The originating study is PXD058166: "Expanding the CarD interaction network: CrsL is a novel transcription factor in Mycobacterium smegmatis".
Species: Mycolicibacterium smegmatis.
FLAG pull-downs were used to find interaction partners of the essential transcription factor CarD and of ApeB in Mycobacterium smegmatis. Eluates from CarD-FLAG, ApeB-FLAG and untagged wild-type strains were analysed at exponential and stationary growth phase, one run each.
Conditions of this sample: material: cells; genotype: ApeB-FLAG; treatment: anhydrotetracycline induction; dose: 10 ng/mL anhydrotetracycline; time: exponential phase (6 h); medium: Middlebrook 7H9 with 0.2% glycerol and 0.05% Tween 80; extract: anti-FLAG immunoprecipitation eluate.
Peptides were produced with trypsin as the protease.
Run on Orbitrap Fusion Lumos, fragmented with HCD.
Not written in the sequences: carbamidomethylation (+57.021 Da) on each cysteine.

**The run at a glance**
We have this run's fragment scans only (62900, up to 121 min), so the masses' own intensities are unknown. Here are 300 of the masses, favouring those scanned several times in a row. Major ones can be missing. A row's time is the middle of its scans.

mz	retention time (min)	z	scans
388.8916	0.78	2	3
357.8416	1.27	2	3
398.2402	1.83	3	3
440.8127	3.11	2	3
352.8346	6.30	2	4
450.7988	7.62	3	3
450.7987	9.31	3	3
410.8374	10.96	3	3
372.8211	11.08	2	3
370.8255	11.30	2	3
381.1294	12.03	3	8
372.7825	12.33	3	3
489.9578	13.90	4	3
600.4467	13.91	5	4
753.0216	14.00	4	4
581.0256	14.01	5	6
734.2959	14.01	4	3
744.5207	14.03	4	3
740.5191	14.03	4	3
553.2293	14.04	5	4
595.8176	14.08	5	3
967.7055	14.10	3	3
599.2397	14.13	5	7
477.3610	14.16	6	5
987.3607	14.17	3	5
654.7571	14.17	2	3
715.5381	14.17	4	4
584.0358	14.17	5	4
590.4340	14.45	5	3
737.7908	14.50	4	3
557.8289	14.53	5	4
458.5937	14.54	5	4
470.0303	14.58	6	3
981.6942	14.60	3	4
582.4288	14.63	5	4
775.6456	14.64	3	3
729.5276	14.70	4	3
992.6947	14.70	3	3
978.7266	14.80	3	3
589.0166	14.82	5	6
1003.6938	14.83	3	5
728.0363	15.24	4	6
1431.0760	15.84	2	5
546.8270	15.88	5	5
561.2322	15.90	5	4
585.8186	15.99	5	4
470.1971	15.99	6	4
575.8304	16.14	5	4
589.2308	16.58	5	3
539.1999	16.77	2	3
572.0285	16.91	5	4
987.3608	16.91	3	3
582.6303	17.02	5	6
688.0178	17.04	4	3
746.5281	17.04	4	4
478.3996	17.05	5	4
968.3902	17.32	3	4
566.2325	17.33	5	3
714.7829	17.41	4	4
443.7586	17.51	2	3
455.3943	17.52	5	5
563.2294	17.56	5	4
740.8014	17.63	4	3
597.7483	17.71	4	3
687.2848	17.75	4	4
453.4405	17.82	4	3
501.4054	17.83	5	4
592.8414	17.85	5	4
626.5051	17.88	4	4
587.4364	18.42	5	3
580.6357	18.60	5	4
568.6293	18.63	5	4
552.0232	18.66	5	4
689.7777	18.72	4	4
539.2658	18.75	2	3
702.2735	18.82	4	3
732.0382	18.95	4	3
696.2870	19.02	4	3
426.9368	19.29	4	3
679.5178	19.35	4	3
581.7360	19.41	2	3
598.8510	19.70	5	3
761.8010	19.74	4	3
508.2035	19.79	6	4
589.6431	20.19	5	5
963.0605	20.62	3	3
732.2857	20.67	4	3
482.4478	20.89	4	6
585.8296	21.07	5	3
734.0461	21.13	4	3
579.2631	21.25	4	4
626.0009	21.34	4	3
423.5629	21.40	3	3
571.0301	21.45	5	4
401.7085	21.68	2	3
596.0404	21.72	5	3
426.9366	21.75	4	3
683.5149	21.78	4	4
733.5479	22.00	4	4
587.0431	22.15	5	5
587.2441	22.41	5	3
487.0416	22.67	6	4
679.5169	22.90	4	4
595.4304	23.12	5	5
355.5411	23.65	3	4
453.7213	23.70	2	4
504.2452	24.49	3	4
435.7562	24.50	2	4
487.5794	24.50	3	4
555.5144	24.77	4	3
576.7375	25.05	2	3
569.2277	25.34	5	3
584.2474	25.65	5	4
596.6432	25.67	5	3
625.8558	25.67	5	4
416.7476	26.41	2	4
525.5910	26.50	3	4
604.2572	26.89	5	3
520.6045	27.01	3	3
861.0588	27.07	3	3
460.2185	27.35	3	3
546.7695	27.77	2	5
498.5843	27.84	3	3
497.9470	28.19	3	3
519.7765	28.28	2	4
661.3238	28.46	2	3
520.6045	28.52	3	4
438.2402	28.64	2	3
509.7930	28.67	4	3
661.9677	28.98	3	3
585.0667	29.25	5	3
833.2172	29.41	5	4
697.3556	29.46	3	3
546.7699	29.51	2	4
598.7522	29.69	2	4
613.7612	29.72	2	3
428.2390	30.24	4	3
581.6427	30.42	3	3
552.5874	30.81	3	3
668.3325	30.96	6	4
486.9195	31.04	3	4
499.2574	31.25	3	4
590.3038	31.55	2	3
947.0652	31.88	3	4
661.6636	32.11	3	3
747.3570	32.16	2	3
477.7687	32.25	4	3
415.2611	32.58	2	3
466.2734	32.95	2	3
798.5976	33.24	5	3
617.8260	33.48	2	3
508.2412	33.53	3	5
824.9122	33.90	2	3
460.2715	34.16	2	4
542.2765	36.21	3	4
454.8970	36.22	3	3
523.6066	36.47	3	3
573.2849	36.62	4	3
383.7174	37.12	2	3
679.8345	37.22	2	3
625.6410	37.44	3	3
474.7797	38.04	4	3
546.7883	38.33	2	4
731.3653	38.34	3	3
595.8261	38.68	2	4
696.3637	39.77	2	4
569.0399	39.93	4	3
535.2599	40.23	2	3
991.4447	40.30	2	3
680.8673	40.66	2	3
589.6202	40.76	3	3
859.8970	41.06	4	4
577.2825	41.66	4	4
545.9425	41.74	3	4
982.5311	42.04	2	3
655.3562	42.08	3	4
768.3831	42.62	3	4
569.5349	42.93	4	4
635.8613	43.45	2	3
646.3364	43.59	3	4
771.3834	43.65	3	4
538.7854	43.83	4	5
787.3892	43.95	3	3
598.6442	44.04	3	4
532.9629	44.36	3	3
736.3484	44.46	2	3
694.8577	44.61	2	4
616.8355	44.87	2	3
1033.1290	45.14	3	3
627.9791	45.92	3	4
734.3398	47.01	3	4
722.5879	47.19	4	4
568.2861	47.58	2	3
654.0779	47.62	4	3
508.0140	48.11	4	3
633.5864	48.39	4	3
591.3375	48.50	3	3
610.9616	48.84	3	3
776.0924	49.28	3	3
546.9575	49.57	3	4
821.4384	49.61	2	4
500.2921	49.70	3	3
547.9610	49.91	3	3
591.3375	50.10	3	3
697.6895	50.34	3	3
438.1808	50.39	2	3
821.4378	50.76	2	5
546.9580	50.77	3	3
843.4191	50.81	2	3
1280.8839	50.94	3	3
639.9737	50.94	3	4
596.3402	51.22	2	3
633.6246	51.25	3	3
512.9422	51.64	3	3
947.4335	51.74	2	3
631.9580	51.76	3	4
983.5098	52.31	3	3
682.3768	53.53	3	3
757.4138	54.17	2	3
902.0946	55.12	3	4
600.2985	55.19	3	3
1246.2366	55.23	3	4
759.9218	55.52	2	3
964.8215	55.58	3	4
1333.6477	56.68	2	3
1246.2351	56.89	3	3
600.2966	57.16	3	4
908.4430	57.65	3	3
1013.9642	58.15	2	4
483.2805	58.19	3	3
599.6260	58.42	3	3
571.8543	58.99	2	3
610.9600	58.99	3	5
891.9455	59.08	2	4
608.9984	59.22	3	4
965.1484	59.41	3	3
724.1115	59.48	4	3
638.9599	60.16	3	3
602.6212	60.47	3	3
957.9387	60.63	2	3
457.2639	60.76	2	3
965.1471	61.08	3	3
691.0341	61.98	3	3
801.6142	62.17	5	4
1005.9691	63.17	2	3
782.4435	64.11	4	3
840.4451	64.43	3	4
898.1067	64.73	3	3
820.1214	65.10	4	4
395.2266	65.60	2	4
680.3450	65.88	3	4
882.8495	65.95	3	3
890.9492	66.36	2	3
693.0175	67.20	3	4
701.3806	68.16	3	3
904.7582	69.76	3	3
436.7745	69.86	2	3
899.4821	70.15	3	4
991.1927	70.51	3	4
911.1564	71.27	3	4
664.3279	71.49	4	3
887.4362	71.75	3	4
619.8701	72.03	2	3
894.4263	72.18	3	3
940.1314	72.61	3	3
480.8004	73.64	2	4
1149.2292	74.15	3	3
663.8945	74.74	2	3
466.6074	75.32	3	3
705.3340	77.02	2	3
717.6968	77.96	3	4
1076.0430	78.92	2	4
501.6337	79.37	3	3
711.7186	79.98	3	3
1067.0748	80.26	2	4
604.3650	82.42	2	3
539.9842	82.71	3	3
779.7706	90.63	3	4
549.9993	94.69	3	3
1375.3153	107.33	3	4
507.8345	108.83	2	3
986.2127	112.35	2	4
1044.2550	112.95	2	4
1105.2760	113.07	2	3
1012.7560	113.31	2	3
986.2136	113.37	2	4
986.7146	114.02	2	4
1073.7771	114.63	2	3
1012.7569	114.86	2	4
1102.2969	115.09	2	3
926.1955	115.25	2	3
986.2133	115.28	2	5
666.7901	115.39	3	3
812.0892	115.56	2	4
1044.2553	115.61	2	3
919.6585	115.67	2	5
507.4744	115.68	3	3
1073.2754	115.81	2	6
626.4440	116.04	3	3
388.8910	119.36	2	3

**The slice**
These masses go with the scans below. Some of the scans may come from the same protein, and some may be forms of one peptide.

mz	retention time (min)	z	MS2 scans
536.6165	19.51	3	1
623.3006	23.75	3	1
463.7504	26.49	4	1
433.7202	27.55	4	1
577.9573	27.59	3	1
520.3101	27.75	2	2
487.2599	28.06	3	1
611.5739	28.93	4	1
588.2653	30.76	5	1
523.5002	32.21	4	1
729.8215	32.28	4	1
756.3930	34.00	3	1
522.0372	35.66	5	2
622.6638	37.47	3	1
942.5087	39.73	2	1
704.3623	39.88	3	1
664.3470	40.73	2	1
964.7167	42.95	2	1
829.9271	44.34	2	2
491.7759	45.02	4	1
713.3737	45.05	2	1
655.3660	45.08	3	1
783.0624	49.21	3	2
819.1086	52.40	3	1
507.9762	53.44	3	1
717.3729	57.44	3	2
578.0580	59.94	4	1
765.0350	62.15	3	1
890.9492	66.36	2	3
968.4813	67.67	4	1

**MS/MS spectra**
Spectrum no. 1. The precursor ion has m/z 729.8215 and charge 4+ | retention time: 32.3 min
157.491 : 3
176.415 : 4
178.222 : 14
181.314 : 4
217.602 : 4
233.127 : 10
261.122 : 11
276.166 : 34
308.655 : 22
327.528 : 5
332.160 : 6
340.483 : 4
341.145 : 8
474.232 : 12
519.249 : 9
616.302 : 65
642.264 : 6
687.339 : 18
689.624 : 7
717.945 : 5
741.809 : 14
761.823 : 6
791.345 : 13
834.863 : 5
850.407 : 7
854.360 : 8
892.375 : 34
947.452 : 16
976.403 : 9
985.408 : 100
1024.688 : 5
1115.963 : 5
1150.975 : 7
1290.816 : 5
What it could be: {"FDADRYRDEDAAGVSDADPYAPGADTR": 0.90}
Labelled peaks: 233.127: int PY-CO, 261.122: int PY, 276.166: y2, 308.655: y6++, 332.160: int PYA, 341.145: int PGAD, 474.232: y9++, 519.249: y5, 616.302: y6, 642.264: b10++, 687.339: y7, 689.624: b19+++, 741.809: b13++, 791.345: b14++, 834.863: b15++, 850.407: y8, 892.375: b16++, 947.452: y9, 976.403: b18-H2O++, 985.408: b18++, 1150.975: b21++

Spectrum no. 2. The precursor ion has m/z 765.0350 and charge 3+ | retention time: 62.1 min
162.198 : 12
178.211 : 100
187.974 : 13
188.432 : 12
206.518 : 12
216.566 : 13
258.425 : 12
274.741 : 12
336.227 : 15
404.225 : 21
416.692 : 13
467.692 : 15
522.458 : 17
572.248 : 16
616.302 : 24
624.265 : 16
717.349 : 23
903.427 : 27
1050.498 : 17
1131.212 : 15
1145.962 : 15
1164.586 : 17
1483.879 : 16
What it could be: {"NSTFSAPDNPVIFWTPDTGAR": 0.90}
Labelled peaks: 404.225: y4, 616.302: y6, 717.349: y7, 903.427: y8, 1050.498: y9

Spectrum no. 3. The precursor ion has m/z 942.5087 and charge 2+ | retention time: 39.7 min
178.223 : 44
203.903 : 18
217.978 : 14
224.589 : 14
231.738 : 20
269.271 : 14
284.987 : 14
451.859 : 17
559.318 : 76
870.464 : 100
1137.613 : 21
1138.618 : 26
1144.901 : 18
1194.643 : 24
What it could be: {"VTVSTTTGPGIPVDPSVTR": 0.60}
Labelled peaks: 559.318: y5, 870.464: y8, 1137.613: y11, 1138.618: y11 isotope, 1194.643: y12

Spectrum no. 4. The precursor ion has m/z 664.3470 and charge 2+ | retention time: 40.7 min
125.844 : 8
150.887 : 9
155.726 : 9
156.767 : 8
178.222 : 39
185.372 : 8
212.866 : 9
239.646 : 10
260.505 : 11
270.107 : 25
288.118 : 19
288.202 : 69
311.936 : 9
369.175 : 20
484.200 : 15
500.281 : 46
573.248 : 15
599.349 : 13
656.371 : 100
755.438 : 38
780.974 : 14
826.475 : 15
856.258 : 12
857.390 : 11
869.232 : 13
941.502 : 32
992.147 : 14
What it could be: {"ADTVDAVGVPDLR": 0.99}
Labelled peaks: 270.107: b3-H2O, 288.118: b3, 288.202: y2, 369.175: b4-H2O, 484.200: b5-H2O, 500.281: y4, 573.248: b6, 599.349: y5, 656.371: y6, 755.438: y7, 826.475: y8, 941.502: y9

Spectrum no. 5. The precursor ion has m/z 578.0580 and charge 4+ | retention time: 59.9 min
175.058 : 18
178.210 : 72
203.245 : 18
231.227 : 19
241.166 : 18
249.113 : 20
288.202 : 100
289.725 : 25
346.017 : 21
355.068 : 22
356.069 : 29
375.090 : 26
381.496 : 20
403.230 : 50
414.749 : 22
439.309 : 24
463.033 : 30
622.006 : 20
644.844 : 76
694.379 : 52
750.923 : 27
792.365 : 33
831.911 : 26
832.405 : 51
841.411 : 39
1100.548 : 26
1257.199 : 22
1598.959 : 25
What it could be: {"EGVHTVGELVARTESDLLDIR": 0.90}
Labelled peaks: 288.202: y2, 403.230: y3, 644.844: y11++, 694.379: y12++, 750.923: y13++, 831.911: b16-H2O++, 832.405: b16-NH3++

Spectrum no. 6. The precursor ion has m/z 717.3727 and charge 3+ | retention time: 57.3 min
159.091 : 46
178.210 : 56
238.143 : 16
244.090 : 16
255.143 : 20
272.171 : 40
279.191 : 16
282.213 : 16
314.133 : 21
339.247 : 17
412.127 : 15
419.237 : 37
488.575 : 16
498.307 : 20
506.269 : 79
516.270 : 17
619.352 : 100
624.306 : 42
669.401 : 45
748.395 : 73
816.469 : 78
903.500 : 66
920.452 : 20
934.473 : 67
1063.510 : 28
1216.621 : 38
What it could be: {"VNRVTVFSPSEWELSFPR": 0.99}
Labelled peaks: 159.091: imm. W, 255.143: y2-NH3, 272.171: y2, 314.133: int PSE, 419.237: y3, 506.269: y4, 619.352: y5, 624.306: y10++, 669.401: b6, 748.395: y6, 816.469: b7, 903.500: b8, 934.473: y7, 1063.510: y8, 1216.621: b11

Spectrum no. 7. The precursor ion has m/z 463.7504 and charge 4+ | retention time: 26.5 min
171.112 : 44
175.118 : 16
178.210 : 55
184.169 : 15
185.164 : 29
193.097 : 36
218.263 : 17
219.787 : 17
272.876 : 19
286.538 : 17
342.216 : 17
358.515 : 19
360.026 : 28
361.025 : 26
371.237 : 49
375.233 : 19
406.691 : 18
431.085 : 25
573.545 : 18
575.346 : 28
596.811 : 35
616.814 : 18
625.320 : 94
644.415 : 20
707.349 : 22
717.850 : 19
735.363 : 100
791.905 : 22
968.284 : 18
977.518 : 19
What it could be: {"VAVIGYGSQGHAHSLSLR": 0.99}
Labelled peaks: 171.112: b2, 175.118: y1, 375.233: y3, 575.346: y5, 596.811: y11++, 616.814: y12-NH3++, 625.320: y12++, 735.363: y14++, 791.905: y15++, 977.518: y9

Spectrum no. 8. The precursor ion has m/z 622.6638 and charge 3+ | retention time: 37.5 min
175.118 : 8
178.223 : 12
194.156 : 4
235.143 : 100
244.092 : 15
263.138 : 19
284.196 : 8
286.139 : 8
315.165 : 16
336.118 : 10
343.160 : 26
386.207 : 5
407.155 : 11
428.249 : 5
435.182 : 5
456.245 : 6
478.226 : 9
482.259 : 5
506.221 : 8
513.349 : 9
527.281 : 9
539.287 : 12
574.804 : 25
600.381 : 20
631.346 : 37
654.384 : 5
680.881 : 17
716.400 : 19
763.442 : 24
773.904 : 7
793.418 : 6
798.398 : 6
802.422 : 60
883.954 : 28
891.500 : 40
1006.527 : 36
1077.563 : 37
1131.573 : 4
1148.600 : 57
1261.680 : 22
What it could be: {"VYGDAVIAADGAYSPIKR": 0.99}
Labelled peaks: 175.118: y1, 235.143: a2, 244.092: int GDA, 263.138: b2, 284.196: int AVI, 286.139: int DAV, 336.118: int YGD, 343.160: int GDAV, 407.155: int YGDA, 435.182: b4, 478.226: a5, 506.221: b5, 513.349: y4, 539.287: y10++, 574.804: y11++, 600.381: y5, 631.346: y12++, 680.881: y13++, 716.400: y14++, 763.442: y6, 773.904: y15++, 793.418: y16-H2O++, 802.422: y16++, 883.954: y17++, 891.500: y8, 1006.527: y9, 1077.563: y10, 1131.573: y11-NH3, 1148.600: y11, 1261.680: y12

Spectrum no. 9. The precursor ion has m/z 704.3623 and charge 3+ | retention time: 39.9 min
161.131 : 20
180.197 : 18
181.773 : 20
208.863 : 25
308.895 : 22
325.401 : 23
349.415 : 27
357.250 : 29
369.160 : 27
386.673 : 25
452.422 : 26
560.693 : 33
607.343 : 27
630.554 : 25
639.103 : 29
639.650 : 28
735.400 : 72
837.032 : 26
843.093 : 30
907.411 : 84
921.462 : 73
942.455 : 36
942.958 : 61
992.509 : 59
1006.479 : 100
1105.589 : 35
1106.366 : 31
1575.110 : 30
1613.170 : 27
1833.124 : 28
What it could be: {"SGEKVYGDAVIAADGAYSPIK": 0.90}
Labelled peaks: 357.250: y3, 607.343: y5, 735.400: y7, 907.411: b9, 921.462: y9, 992.509: y10, 1006.479: b10, 1105.589: y11

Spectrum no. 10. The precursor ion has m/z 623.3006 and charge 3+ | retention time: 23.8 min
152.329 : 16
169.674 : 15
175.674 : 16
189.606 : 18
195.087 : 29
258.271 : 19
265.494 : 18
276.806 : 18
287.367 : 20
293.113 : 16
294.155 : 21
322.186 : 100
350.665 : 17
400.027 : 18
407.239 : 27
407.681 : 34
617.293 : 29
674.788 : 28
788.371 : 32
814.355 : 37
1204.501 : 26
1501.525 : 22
What it could be: {"HGVILGSGGFEHNEQMR": 0.90}
Labelled peaks: 195.087: b2, 294.155: b3, 407.239: b4, 407.681: y6++, 617.293: precursor-H2O+++, 674.788: y12++, 814.355: y6, 1204.501: y10

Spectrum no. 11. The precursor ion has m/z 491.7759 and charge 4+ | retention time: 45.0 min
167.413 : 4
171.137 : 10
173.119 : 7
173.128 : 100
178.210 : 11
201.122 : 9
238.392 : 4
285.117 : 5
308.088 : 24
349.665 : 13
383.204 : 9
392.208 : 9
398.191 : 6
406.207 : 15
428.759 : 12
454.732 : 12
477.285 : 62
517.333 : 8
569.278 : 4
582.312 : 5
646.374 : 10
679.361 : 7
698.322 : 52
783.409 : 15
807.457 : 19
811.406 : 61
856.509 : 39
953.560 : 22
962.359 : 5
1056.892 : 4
What it could be: {"SLPREWELPPIEELKK": 0.90}
Labelled peaks: 173.128: a2, 201.122: b2, 383.204: int PRE, 428.759: y7++, 477.285: y8++, 517.333: y4, 569.278: int PREW, 582.312: int PIEEL, 646.374: y5, 679.361: int PPIEEL, 698.322: int PREWE, 811.406: int PREWEL, 856.509: y7, 953.560: y8

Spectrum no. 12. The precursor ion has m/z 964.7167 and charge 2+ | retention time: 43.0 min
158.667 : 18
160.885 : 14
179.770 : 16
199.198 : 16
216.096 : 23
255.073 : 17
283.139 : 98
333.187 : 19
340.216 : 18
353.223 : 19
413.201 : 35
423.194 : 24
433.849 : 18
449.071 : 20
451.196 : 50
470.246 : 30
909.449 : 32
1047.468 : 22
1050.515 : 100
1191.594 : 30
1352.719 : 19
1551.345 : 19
What it could be: no peptide assigned

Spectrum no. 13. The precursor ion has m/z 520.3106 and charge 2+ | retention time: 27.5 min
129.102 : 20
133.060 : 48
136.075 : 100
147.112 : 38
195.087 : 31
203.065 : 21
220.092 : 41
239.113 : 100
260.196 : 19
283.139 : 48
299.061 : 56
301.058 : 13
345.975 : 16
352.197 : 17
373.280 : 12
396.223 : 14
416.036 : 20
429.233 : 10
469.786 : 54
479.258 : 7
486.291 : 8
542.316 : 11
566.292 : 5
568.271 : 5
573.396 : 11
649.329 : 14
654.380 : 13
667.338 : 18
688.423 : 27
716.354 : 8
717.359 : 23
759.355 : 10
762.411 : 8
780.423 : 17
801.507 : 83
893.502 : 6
What it could be: {"THLDTVLLK": 0.99}
Labelled peaks: 129.102: y1-H2O, 147.112: y1, 239.113: b2, 260.196: y2, 352.197: b3, 373.280: y3, 429.233: int LDTV, 469.786: y8++, 568.271: b5, 573.396: y5, 649.329: b6-H2O, 667.338: b6, 688.423: y6, 762.411: b7-H2O, 780.423: b7, 801.507: y7, 893.502: b8

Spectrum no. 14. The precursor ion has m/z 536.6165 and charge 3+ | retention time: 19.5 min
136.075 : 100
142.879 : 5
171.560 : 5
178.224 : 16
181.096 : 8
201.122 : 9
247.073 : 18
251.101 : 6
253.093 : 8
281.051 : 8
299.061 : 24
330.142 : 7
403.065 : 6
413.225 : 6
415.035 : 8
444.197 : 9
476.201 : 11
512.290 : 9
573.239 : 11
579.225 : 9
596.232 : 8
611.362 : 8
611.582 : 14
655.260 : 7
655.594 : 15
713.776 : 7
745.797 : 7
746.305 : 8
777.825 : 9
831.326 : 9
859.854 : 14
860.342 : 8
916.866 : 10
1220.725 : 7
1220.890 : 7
What it could be: {"THTEVVCAVVVTHR": 0.60}
Labelled peaks: 413.225: y3, 512.290: y4, 611.362: y5

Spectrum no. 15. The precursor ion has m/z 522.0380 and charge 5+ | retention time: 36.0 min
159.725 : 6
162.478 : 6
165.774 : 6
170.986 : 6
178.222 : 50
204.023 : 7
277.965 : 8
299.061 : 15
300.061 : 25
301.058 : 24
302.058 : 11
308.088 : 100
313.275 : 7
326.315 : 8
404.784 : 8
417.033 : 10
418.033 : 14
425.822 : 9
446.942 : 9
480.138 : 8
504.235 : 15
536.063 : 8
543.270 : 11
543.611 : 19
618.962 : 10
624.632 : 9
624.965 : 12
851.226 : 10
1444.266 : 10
What it could be: unknown

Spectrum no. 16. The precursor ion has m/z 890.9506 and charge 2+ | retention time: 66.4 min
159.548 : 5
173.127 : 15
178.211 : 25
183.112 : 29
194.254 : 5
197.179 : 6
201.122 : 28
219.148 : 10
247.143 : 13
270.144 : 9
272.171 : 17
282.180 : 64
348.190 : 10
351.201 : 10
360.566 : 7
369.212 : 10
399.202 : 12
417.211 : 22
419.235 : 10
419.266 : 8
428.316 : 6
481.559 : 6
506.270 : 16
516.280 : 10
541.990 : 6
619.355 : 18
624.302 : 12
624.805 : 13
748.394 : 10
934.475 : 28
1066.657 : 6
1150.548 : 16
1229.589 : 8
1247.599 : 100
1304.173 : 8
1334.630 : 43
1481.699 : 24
Relative to scan 6, this peptide measures about 369.21 Da lighter. Shared peaks include scan 6's y2, y3, y4, y5, y6, y7 and y10++.
What it could be: {"VTVFSPSEWELSFPR": 0.99}
Labelled peaks: 173.127: a2, 183.112: b2-H2O, 201.122: b2, 219.148: int VF-CO, 247.143: int VF, 272.171: y2, 282.180: b3-H2O, 348.190: int TVF, 419.235: y3, 506.270: y4, 516.280: b5-H2O, 619.355: y5, 624.302: y10++, 624.805: y10++ isotope, 748.394: y6, 934.475: y7, 1150.548: y9, 1229.589: y10-H2O, 1247.599: y10, 1334.630: y11, 1481.699: y12

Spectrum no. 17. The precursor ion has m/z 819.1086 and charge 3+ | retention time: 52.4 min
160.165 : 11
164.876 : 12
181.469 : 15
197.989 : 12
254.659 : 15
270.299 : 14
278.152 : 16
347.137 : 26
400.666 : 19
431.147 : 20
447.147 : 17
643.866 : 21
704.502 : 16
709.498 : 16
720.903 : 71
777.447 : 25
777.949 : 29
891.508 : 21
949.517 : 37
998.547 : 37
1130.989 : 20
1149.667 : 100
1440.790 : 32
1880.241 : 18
What it could be: {"MSQIVDEVLPGHPAGILAGPNIAR": 0.90}
Labelled peaks: 347.137: b3, 643.866: y13++, 720.903: y15++, 777.447: y16++, 777.949: y16++ isotope, 891.508: y18++, 998.547: y20++, 1149.667: y12, 1440.790: y15

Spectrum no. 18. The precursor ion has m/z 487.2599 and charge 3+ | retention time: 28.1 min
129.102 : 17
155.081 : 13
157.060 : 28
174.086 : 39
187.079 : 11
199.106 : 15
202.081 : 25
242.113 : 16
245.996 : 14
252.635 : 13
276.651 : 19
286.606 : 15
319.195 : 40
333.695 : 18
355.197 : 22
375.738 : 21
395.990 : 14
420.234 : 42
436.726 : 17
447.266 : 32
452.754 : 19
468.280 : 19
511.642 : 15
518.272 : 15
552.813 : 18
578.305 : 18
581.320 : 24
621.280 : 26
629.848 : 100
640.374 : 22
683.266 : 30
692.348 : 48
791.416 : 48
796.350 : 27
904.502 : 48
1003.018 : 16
What it could be: {"NSPGSIIVNMSGKR": 0.99}
Labelled peaks: 155.081: int PG, 174.086: a2, 202.081: b2, 242.113: int SPG, 355.197: int PGSI, 420.234: y12+++, 447.266: y4, 452.754: y8++, 468.280: int PGSII, 552.813: y10++, 578.305: y5, 581.320: y11++, 629.848: y12++, 692.348: y6, 791.416: y7, 904.502: y8

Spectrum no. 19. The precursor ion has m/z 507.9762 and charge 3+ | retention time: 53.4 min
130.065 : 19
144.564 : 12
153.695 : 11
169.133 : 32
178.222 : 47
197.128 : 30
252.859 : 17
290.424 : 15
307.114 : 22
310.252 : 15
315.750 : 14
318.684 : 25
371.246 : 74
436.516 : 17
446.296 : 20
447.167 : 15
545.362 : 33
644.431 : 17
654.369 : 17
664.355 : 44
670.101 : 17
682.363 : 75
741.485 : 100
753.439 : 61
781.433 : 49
What it could be: {"ELRPWVPVVSLVK": 0.90}
Labelled peaks: 169.133: int VP-CO, 197.128: int VP, 371.246: y7++, 446.296: y4, 545.362: y5, 644.431: y6, 654.369: a5, 664.355: b5-H2O, 682.363: b5, 741.485: y7, 753.439: a6, 781.433: b6

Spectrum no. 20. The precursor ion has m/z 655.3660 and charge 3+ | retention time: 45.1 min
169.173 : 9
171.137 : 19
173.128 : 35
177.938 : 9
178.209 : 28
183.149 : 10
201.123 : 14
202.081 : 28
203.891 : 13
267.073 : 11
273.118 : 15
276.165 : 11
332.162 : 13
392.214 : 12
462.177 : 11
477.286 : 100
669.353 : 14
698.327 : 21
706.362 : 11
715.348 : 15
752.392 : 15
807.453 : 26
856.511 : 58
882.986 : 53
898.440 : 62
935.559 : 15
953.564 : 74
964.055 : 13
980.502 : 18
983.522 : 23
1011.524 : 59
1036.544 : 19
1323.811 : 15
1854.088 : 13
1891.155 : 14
Same neutral mass as scan 11, at another charge and at about the same time. Recurring here: that scan's b2, y7, y8 and y8++.
What it could be: {"SLPREWELPPIEELKK": 0.90}
Labelled peaks: 173.128: a2, 201.123: b2, 477.286: y8++, 698.327: int PREWE, 856.511: y7, 898.440: b7, 935.559: y8-H2O, 953.564: y8, 983.522: a8, 1011.524: b8

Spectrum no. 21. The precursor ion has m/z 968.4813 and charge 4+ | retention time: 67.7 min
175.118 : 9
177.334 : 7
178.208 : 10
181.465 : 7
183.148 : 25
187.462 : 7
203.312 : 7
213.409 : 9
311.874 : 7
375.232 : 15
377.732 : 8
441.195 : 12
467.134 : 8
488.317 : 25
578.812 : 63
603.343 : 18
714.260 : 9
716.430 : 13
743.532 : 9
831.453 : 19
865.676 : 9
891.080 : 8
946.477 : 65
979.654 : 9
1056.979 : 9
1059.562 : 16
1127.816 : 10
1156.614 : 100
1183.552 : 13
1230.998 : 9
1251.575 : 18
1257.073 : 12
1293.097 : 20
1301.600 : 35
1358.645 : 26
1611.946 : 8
What it could be: {"ELNADSEHIEIGPSPAEADHIASFALPIDDLDLTVR": 0.90}
Labelled peaks: 175.118: y1, 375.232: y3, 441.195: int PIDD, 488.317: y4, 578.812: y10++, 603.343: y5, 716.430: y6, 831.453: y7, 946.477: y8, 1056.979: b20++, 1059.562: y9, 1156.614: y10, 1183.552: b23-H2O++, 1251.575: b11, 1257.073: b24-H2O++, 1293.097: b25-NH3++, 1301.600: b25++

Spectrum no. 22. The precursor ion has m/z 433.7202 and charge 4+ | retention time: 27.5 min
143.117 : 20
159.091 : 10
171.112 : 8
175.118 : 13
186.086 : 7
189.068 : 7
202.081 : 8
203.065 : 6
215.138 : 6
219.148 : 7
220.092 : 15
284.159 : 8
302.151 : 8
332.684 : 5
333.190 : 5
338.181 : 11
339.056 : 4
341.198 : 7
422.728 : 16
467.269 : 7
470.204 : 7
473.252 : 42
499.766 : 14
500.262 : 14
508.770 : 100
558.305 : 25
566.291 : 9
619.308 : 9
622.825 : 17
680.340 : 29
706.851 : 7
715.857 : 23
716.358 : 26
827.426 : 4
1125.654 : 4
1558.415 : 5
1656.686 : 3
What it could be: {"MGLADEVATYHRVNR": 0.99}
Labelled peaks: 143.117: int GL-CO, 171.112: int GL, 175.118: y1, 189.068: b2, 302.151: b3, 332.684: y5-NH3++, 341.198: y5++, 422.728: y6++, 470.204: b5-H2O, 473.252: y7++, 499.766: y8-H2O++, 500.262: y8-NH3++, 508.770: y8++, 558.305: y9++, 622.825: y10++, 680.340: y11++, 706.851: y12-H2O++, 715.857: y12++, 716.358: y12++ isotope, 827.426: y6-NH3

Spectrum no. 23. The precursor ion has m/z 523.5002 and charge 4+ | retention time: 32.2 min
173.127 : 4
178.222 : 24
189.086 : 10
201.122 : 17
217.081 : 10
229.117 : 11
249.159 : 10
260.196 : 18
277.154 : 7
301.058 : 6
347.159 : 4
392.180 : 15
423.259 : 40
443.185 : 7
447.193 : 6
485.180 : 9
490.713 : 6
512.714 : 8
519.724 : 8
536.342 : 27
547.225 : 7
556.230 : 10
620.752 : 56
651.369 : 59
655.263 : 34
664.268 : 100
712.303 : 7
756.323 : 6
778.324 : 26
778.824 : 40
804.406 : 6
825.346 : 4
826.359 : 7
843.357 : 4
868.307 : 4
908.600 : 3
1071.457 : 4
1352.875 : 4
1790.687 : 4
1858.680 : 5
What it could be: {"SEMHANRPDSDSLDIYLK": 0.99}
Labelled peaks: 173.127: int SL-CO, 189.086: a2, 201.122: int SL, 217.081: b2, 229.117: int LD, 249.159: int IY-CO, 260.196: y2, 277.154: int IY, 392.180: int DIY, 423.259: y3, 443.185: b12+++, 485.180: b4, 519.724: b9++, 536.342: y4, 620.752: b11++, 651.369: y5, 655.263: b12-H2O++, 664.268: b12++, 712.303: b13-NH3++, 778.324: b14++, 778.824: b14++ isotope, 826.359: b7

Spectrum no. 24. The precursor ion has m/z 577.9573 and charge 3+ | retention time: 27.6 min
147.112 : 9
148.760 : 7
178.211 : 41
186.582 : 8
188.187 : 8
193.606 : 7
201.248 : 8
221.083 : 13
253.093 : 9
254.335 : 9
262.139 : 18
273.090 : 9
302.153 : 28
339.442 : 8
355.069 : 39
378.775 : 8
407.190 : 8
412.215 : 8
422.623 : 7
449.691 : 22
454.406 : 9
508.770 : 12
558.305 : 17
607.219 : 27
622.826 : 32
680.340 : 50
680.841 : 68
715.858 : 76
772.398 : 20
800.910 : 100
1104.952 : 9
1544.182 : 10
The same neutral mass as scan 22, at another charge and at about the same time. The peaks in common include that scan's b3, y8++, y9++, y10++, y11++ and y12++.
What it could be: {"MGLADEVATYHRVNR": 0.99}
Labelled peaks: 302.153: b3, 508.770: y8++, 558.305: y9++, 622.826: y10++, 680.340: y11++, 680.841: y11++ isotope, 715.858: y12++, 772.398: y13++, 800.910: y14++

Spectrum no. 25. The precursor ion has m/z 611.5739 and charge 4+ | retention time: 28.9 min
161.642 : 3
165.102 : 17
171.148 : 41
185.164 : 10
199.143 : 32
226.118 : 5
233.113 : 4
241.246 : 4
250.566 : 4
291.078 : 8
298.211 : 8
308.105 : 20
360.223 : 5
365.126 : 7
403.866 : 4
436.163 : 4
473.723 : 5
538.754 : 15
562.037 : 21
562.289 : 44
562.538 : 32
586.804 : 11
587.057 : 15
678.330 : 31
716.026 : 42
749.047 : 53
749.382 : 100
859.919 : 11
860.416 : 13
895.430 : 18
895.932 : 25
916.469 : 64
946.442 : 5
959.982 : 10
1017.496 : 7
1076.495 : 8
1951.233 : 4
What it could be: {"VVVLDKAEFPRDKPCGDGLTAR": 0.90}
Labelled peaks: 165.102: y3-H2O++, 171.148: a2, 199.143: b2, 298.211: b3, 473.723: y9++, 562.037: y20++++, 562.289: y20++++ isotope, 562.538: y20++++ 2nd isotope, 586.804: y21++++, 587.057: y21++++ isotope, 678.330: y18+++, 716.026: y19+++, 749.047: y20+++, 749.382: y20+++ isotope, 859.919: y15++, 860.416: y15++ isotope, 895.430: y16++, 895.932: y16++ isotope, 946.442: y9

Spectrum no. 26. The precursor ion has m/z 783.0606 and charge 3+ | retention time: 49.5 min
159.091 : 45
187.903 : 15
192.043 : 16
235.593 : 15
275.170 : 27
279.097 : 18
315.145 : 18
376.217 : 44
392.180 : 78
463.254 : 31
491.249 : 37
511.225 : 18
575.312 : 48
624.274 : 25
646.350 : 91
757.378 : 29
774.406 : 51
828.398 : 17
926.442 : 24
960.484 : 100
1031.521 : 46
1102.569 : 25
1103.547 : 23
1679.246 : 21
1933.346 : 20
What it could be: {"YDLVIAGGGPSGSAAAWQAAQTGAK": 0.90}
Labelled peaks: 159.091: imm. W, 275.170: y3, 279.097: b2, 315.145: int WQ, 376.217: y4, 392.180: b3, 463.254: a4, 491.249: b4, 575.312: y6, 646.350: y7, 757.378: y8-NH3, 774.406: y8, 960.484: y9, 1031.521: y10

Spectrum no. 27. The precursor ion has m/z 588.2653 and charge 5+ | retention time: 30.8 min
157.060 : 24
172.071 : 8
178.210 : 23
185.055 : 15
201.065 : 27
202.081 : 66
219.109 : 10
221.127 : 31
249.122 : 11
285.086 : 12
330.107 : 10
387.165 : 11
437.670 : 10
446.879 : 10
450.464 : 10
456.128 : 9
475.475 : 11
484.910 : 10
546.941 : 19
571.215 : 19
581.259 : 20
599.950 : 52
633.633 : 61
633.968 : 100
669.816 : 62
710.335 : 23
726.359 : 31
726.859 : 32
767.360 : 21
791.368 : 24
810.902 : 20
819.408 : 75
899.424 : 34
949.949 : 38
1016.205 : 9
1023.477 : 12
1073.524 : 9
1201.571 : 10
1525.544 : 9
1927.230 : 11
What it could be: unassigned

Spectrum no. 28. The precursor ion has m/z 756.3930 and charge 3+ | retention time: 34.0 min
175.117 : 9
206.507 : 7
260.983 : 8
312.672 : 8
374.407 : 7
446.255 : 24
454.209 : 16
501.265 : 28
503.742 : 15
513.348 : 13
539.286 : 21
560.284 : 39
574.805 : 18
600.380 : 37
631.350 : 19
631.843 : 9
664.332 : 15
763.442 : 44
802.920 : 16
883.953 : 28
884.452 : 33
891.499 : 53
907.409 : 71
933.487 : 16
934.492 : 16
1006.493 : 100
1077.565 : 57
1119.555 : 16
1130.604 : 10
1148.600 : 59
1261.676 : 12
Relative to scan 9, this peptide measures about 156.09 Da heavier. Recurring here: that scan's b9. Moved by the same mass: scan 9's y3 to 513.348 (y4 here), y5 to 763.442 (y6 here), y7 to 891.499 (y8 here), y9 to 1077.565 (y10 here), y10 to 1148.600 (y11 here).
What it could be: {"SGEKVYGDAVIAADGAYSPIKR": 0.99}
Labelled peaks: 175.117: y1, 446.255: y8++, 454.209: b9++, 501.265: b5, 503.742: b10++, 513.348: y4, 539.286: y10++, 560.284: b11++, 574.805: y11++, 600.380: y5, 631.350: y12++, 664.332: b6, 763.442: y6, 883.953: y17++, 884.452: y17++ isotope, 891.499: y8, 907.409: b9, 933.487: y18++, 1077.565: y10, 1119.555: b11, 1148.600: y11, 1261.676: y12

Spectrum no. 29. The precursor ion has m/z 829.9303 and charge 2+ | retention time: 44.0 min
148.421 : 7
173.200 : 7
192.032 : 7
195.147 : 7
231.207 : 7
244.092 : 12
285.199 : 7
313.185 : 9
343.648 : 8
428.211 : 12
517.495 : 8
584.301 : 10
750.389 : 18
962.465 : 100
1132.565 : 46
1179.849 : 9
What it could be: {"LAQDVGIPDNFSQVR": 0.90}
Labelled peaks: 244.092: int QD, 313.185: b3, 428.211: b4, 584.301: b6, 750.389: y6, 962.465: y8, 1132.565: y10

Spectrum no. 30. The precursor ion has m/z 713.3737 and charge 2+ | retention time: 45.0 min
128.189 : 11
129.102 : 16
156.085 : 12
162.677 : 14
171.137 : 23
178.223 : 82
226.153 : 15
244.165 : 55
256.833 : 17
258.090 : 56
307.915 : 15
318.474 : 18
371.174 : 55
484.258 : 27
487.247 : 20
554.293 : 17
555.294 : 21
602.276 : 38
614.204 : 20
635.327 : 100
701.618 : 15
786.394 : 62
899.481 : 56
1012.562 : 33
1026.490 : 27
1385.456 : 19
What it could be: {"GVPCLIAIDQDPK": 0.99}
Labelled peaks: 129.102: a2, 226.153: a3, 244.165: y2, 258.090: int PC, 371.174: int PCL, 484.258: int PCLI, 487.247: y4, 555.294: int PCLIA, 602.276: y5, 635.327: y11++, 786.394: y7, 899.481: y8, 1012.562: y9

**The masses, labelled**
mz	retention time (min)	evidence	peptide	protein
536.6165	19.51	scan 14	THTEVVCAVVVTHR (uncertain)	glfT1, if the peptide is right
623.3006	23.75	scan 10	HGVILGSGGFEHNEQMR	ksdD
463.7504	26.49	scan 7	VAVIGYGSQGHAHSLSLR	ilvC
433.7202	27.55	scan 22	MGLADEVATYHRVNR	Geranylgeranyl reductase (I7G7T9)
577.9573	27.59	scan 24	MGLADEVATYHRVNR	Geranylgeranyl reductase (I7G7T9)
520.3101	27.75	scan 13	THLDTVLLK	Geranylgeranyl reductase (I7G7T9)
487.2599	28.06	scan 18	NSPGSIIVNMSGKR	ksdD
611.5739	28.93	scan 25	VVVLDKAEFPRDKPCGDGLTAR	Geranylgeranyl reductase (I7G7T9)
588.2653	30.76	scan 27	no label	-
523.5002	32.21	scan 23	SEMHANRPDSDSLDIYLK	Geranylgeranyl reductase (I7G7T9)
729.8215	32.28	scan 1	FDADRYRDEDAAGVSDADPYAPGADTR	LGFP repeat protein (A0QVY4)
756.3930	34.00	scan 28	SGEKVYGDAVIAADGAYSPIKR	Geranylgeranyl reductase (I7G7T9)
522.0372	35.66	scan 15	no label	-
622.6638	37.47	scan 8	VYGDAVIAADGAYSPIKR	Geranylgeranyl reductase (I7G7T9)
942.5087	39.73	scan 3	VTVSTTTGPGIPVDPSVTR (uncertain)	rplA, if the peptide is right
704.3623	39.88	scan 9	SGEKVYGDAVIAADGAYSPIK	Geranylgeranyl reductase (I7G7T9)
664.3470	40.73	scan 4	ADTVDAVGVPDLR	glfT1
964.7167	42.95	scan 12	no label	-
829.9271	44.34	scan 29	LAQDVGIPDNFSQVR	Methanol:N,N-dimethyl-4-nitrosoaniline oxidoreductase (I7GAD7)
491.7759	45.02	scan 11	SLPREWELPPIEELKK	Geranylgeranyl reductase (I7G7T9)
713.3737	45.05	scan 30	GVPCLIAIDQDPK	ilvC
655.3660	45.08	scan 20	SLPREWELPPIEELKK	Geranylgeranyl reductase (I7G7T9)
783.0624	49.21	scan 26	YDLVIAGGGPSGSAAAWQAAQTGAK	Geranylgeranyl reductase (I7G7T9)
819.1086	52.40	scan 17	MSQIVDEVLPGHPAGILAGPNIAR	gpsA
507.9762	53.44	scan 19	ELRPWVPVVSLVK	gpsA
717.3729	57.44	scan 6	VNRVTVFSPSEWELSFPR	Geranylgeranyl reductase (I7G7T9)
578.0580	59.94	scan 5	EGVHTVGELVARTESDLLDIR	rpoA
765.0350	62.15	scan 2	NSTFSAPDNPVIFWTPDTGAR	LGFP repeat protein (A0QVY4)
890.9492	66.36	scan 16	VTVFSPSEWELSFPR	Geranylgeranyl reductase (I7G7T9)
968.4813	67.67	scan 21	ELNADSEHIEIGPSPAEADHIASFALPIDDLDLTVR	rpoA

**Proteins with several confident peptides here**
- Scans 1 and 2: 2 peptides of LGFP repeat protein (MSMEG_2739, A0QVY4). These scans cover residues 129-149 and 514-540 of its 811 residues.
- Scans 5 and 21: 2 peptides of DNA-directed RNA polymerase subunit alpha (rpoA, A0QSL8). These scans cover residues 224-259 and 267-287 of its 350 residues.
- Scans 6, 8, 9, 11, 13, 16, 20, 22, 23, 24, 25, 26 and 28: 11 peptides of Geranylgeranyl reductase (MSMEI_0998, I7G7T9). These scans cover residues 5-51, 59-88, 102-110, 143-164, 182-199 and 249-264 of its 395 residues.
- Scans 7 and 30: 2 peptides of Ketol-acid reductoisomerase (NADP(+)) (ilvC, A0QUX8). These scans cover residues 21-38 and 147-159 of its 337 residues.
- Scans 10 and 18: 2 peptides of 3-oxosteroid 1-dehydrogenase (ksdD, A0R4S9). These scans cover residues 265-281 and 341-354 of its 569 residues.
- Scans 17 and 19: 2 peptides of Glycerol-3-phosphate dehydrogenase [NAD(P)+] (gpsA, A0QRJ6). These scans cover residues 100-112 and 122-145 of its 341 residues.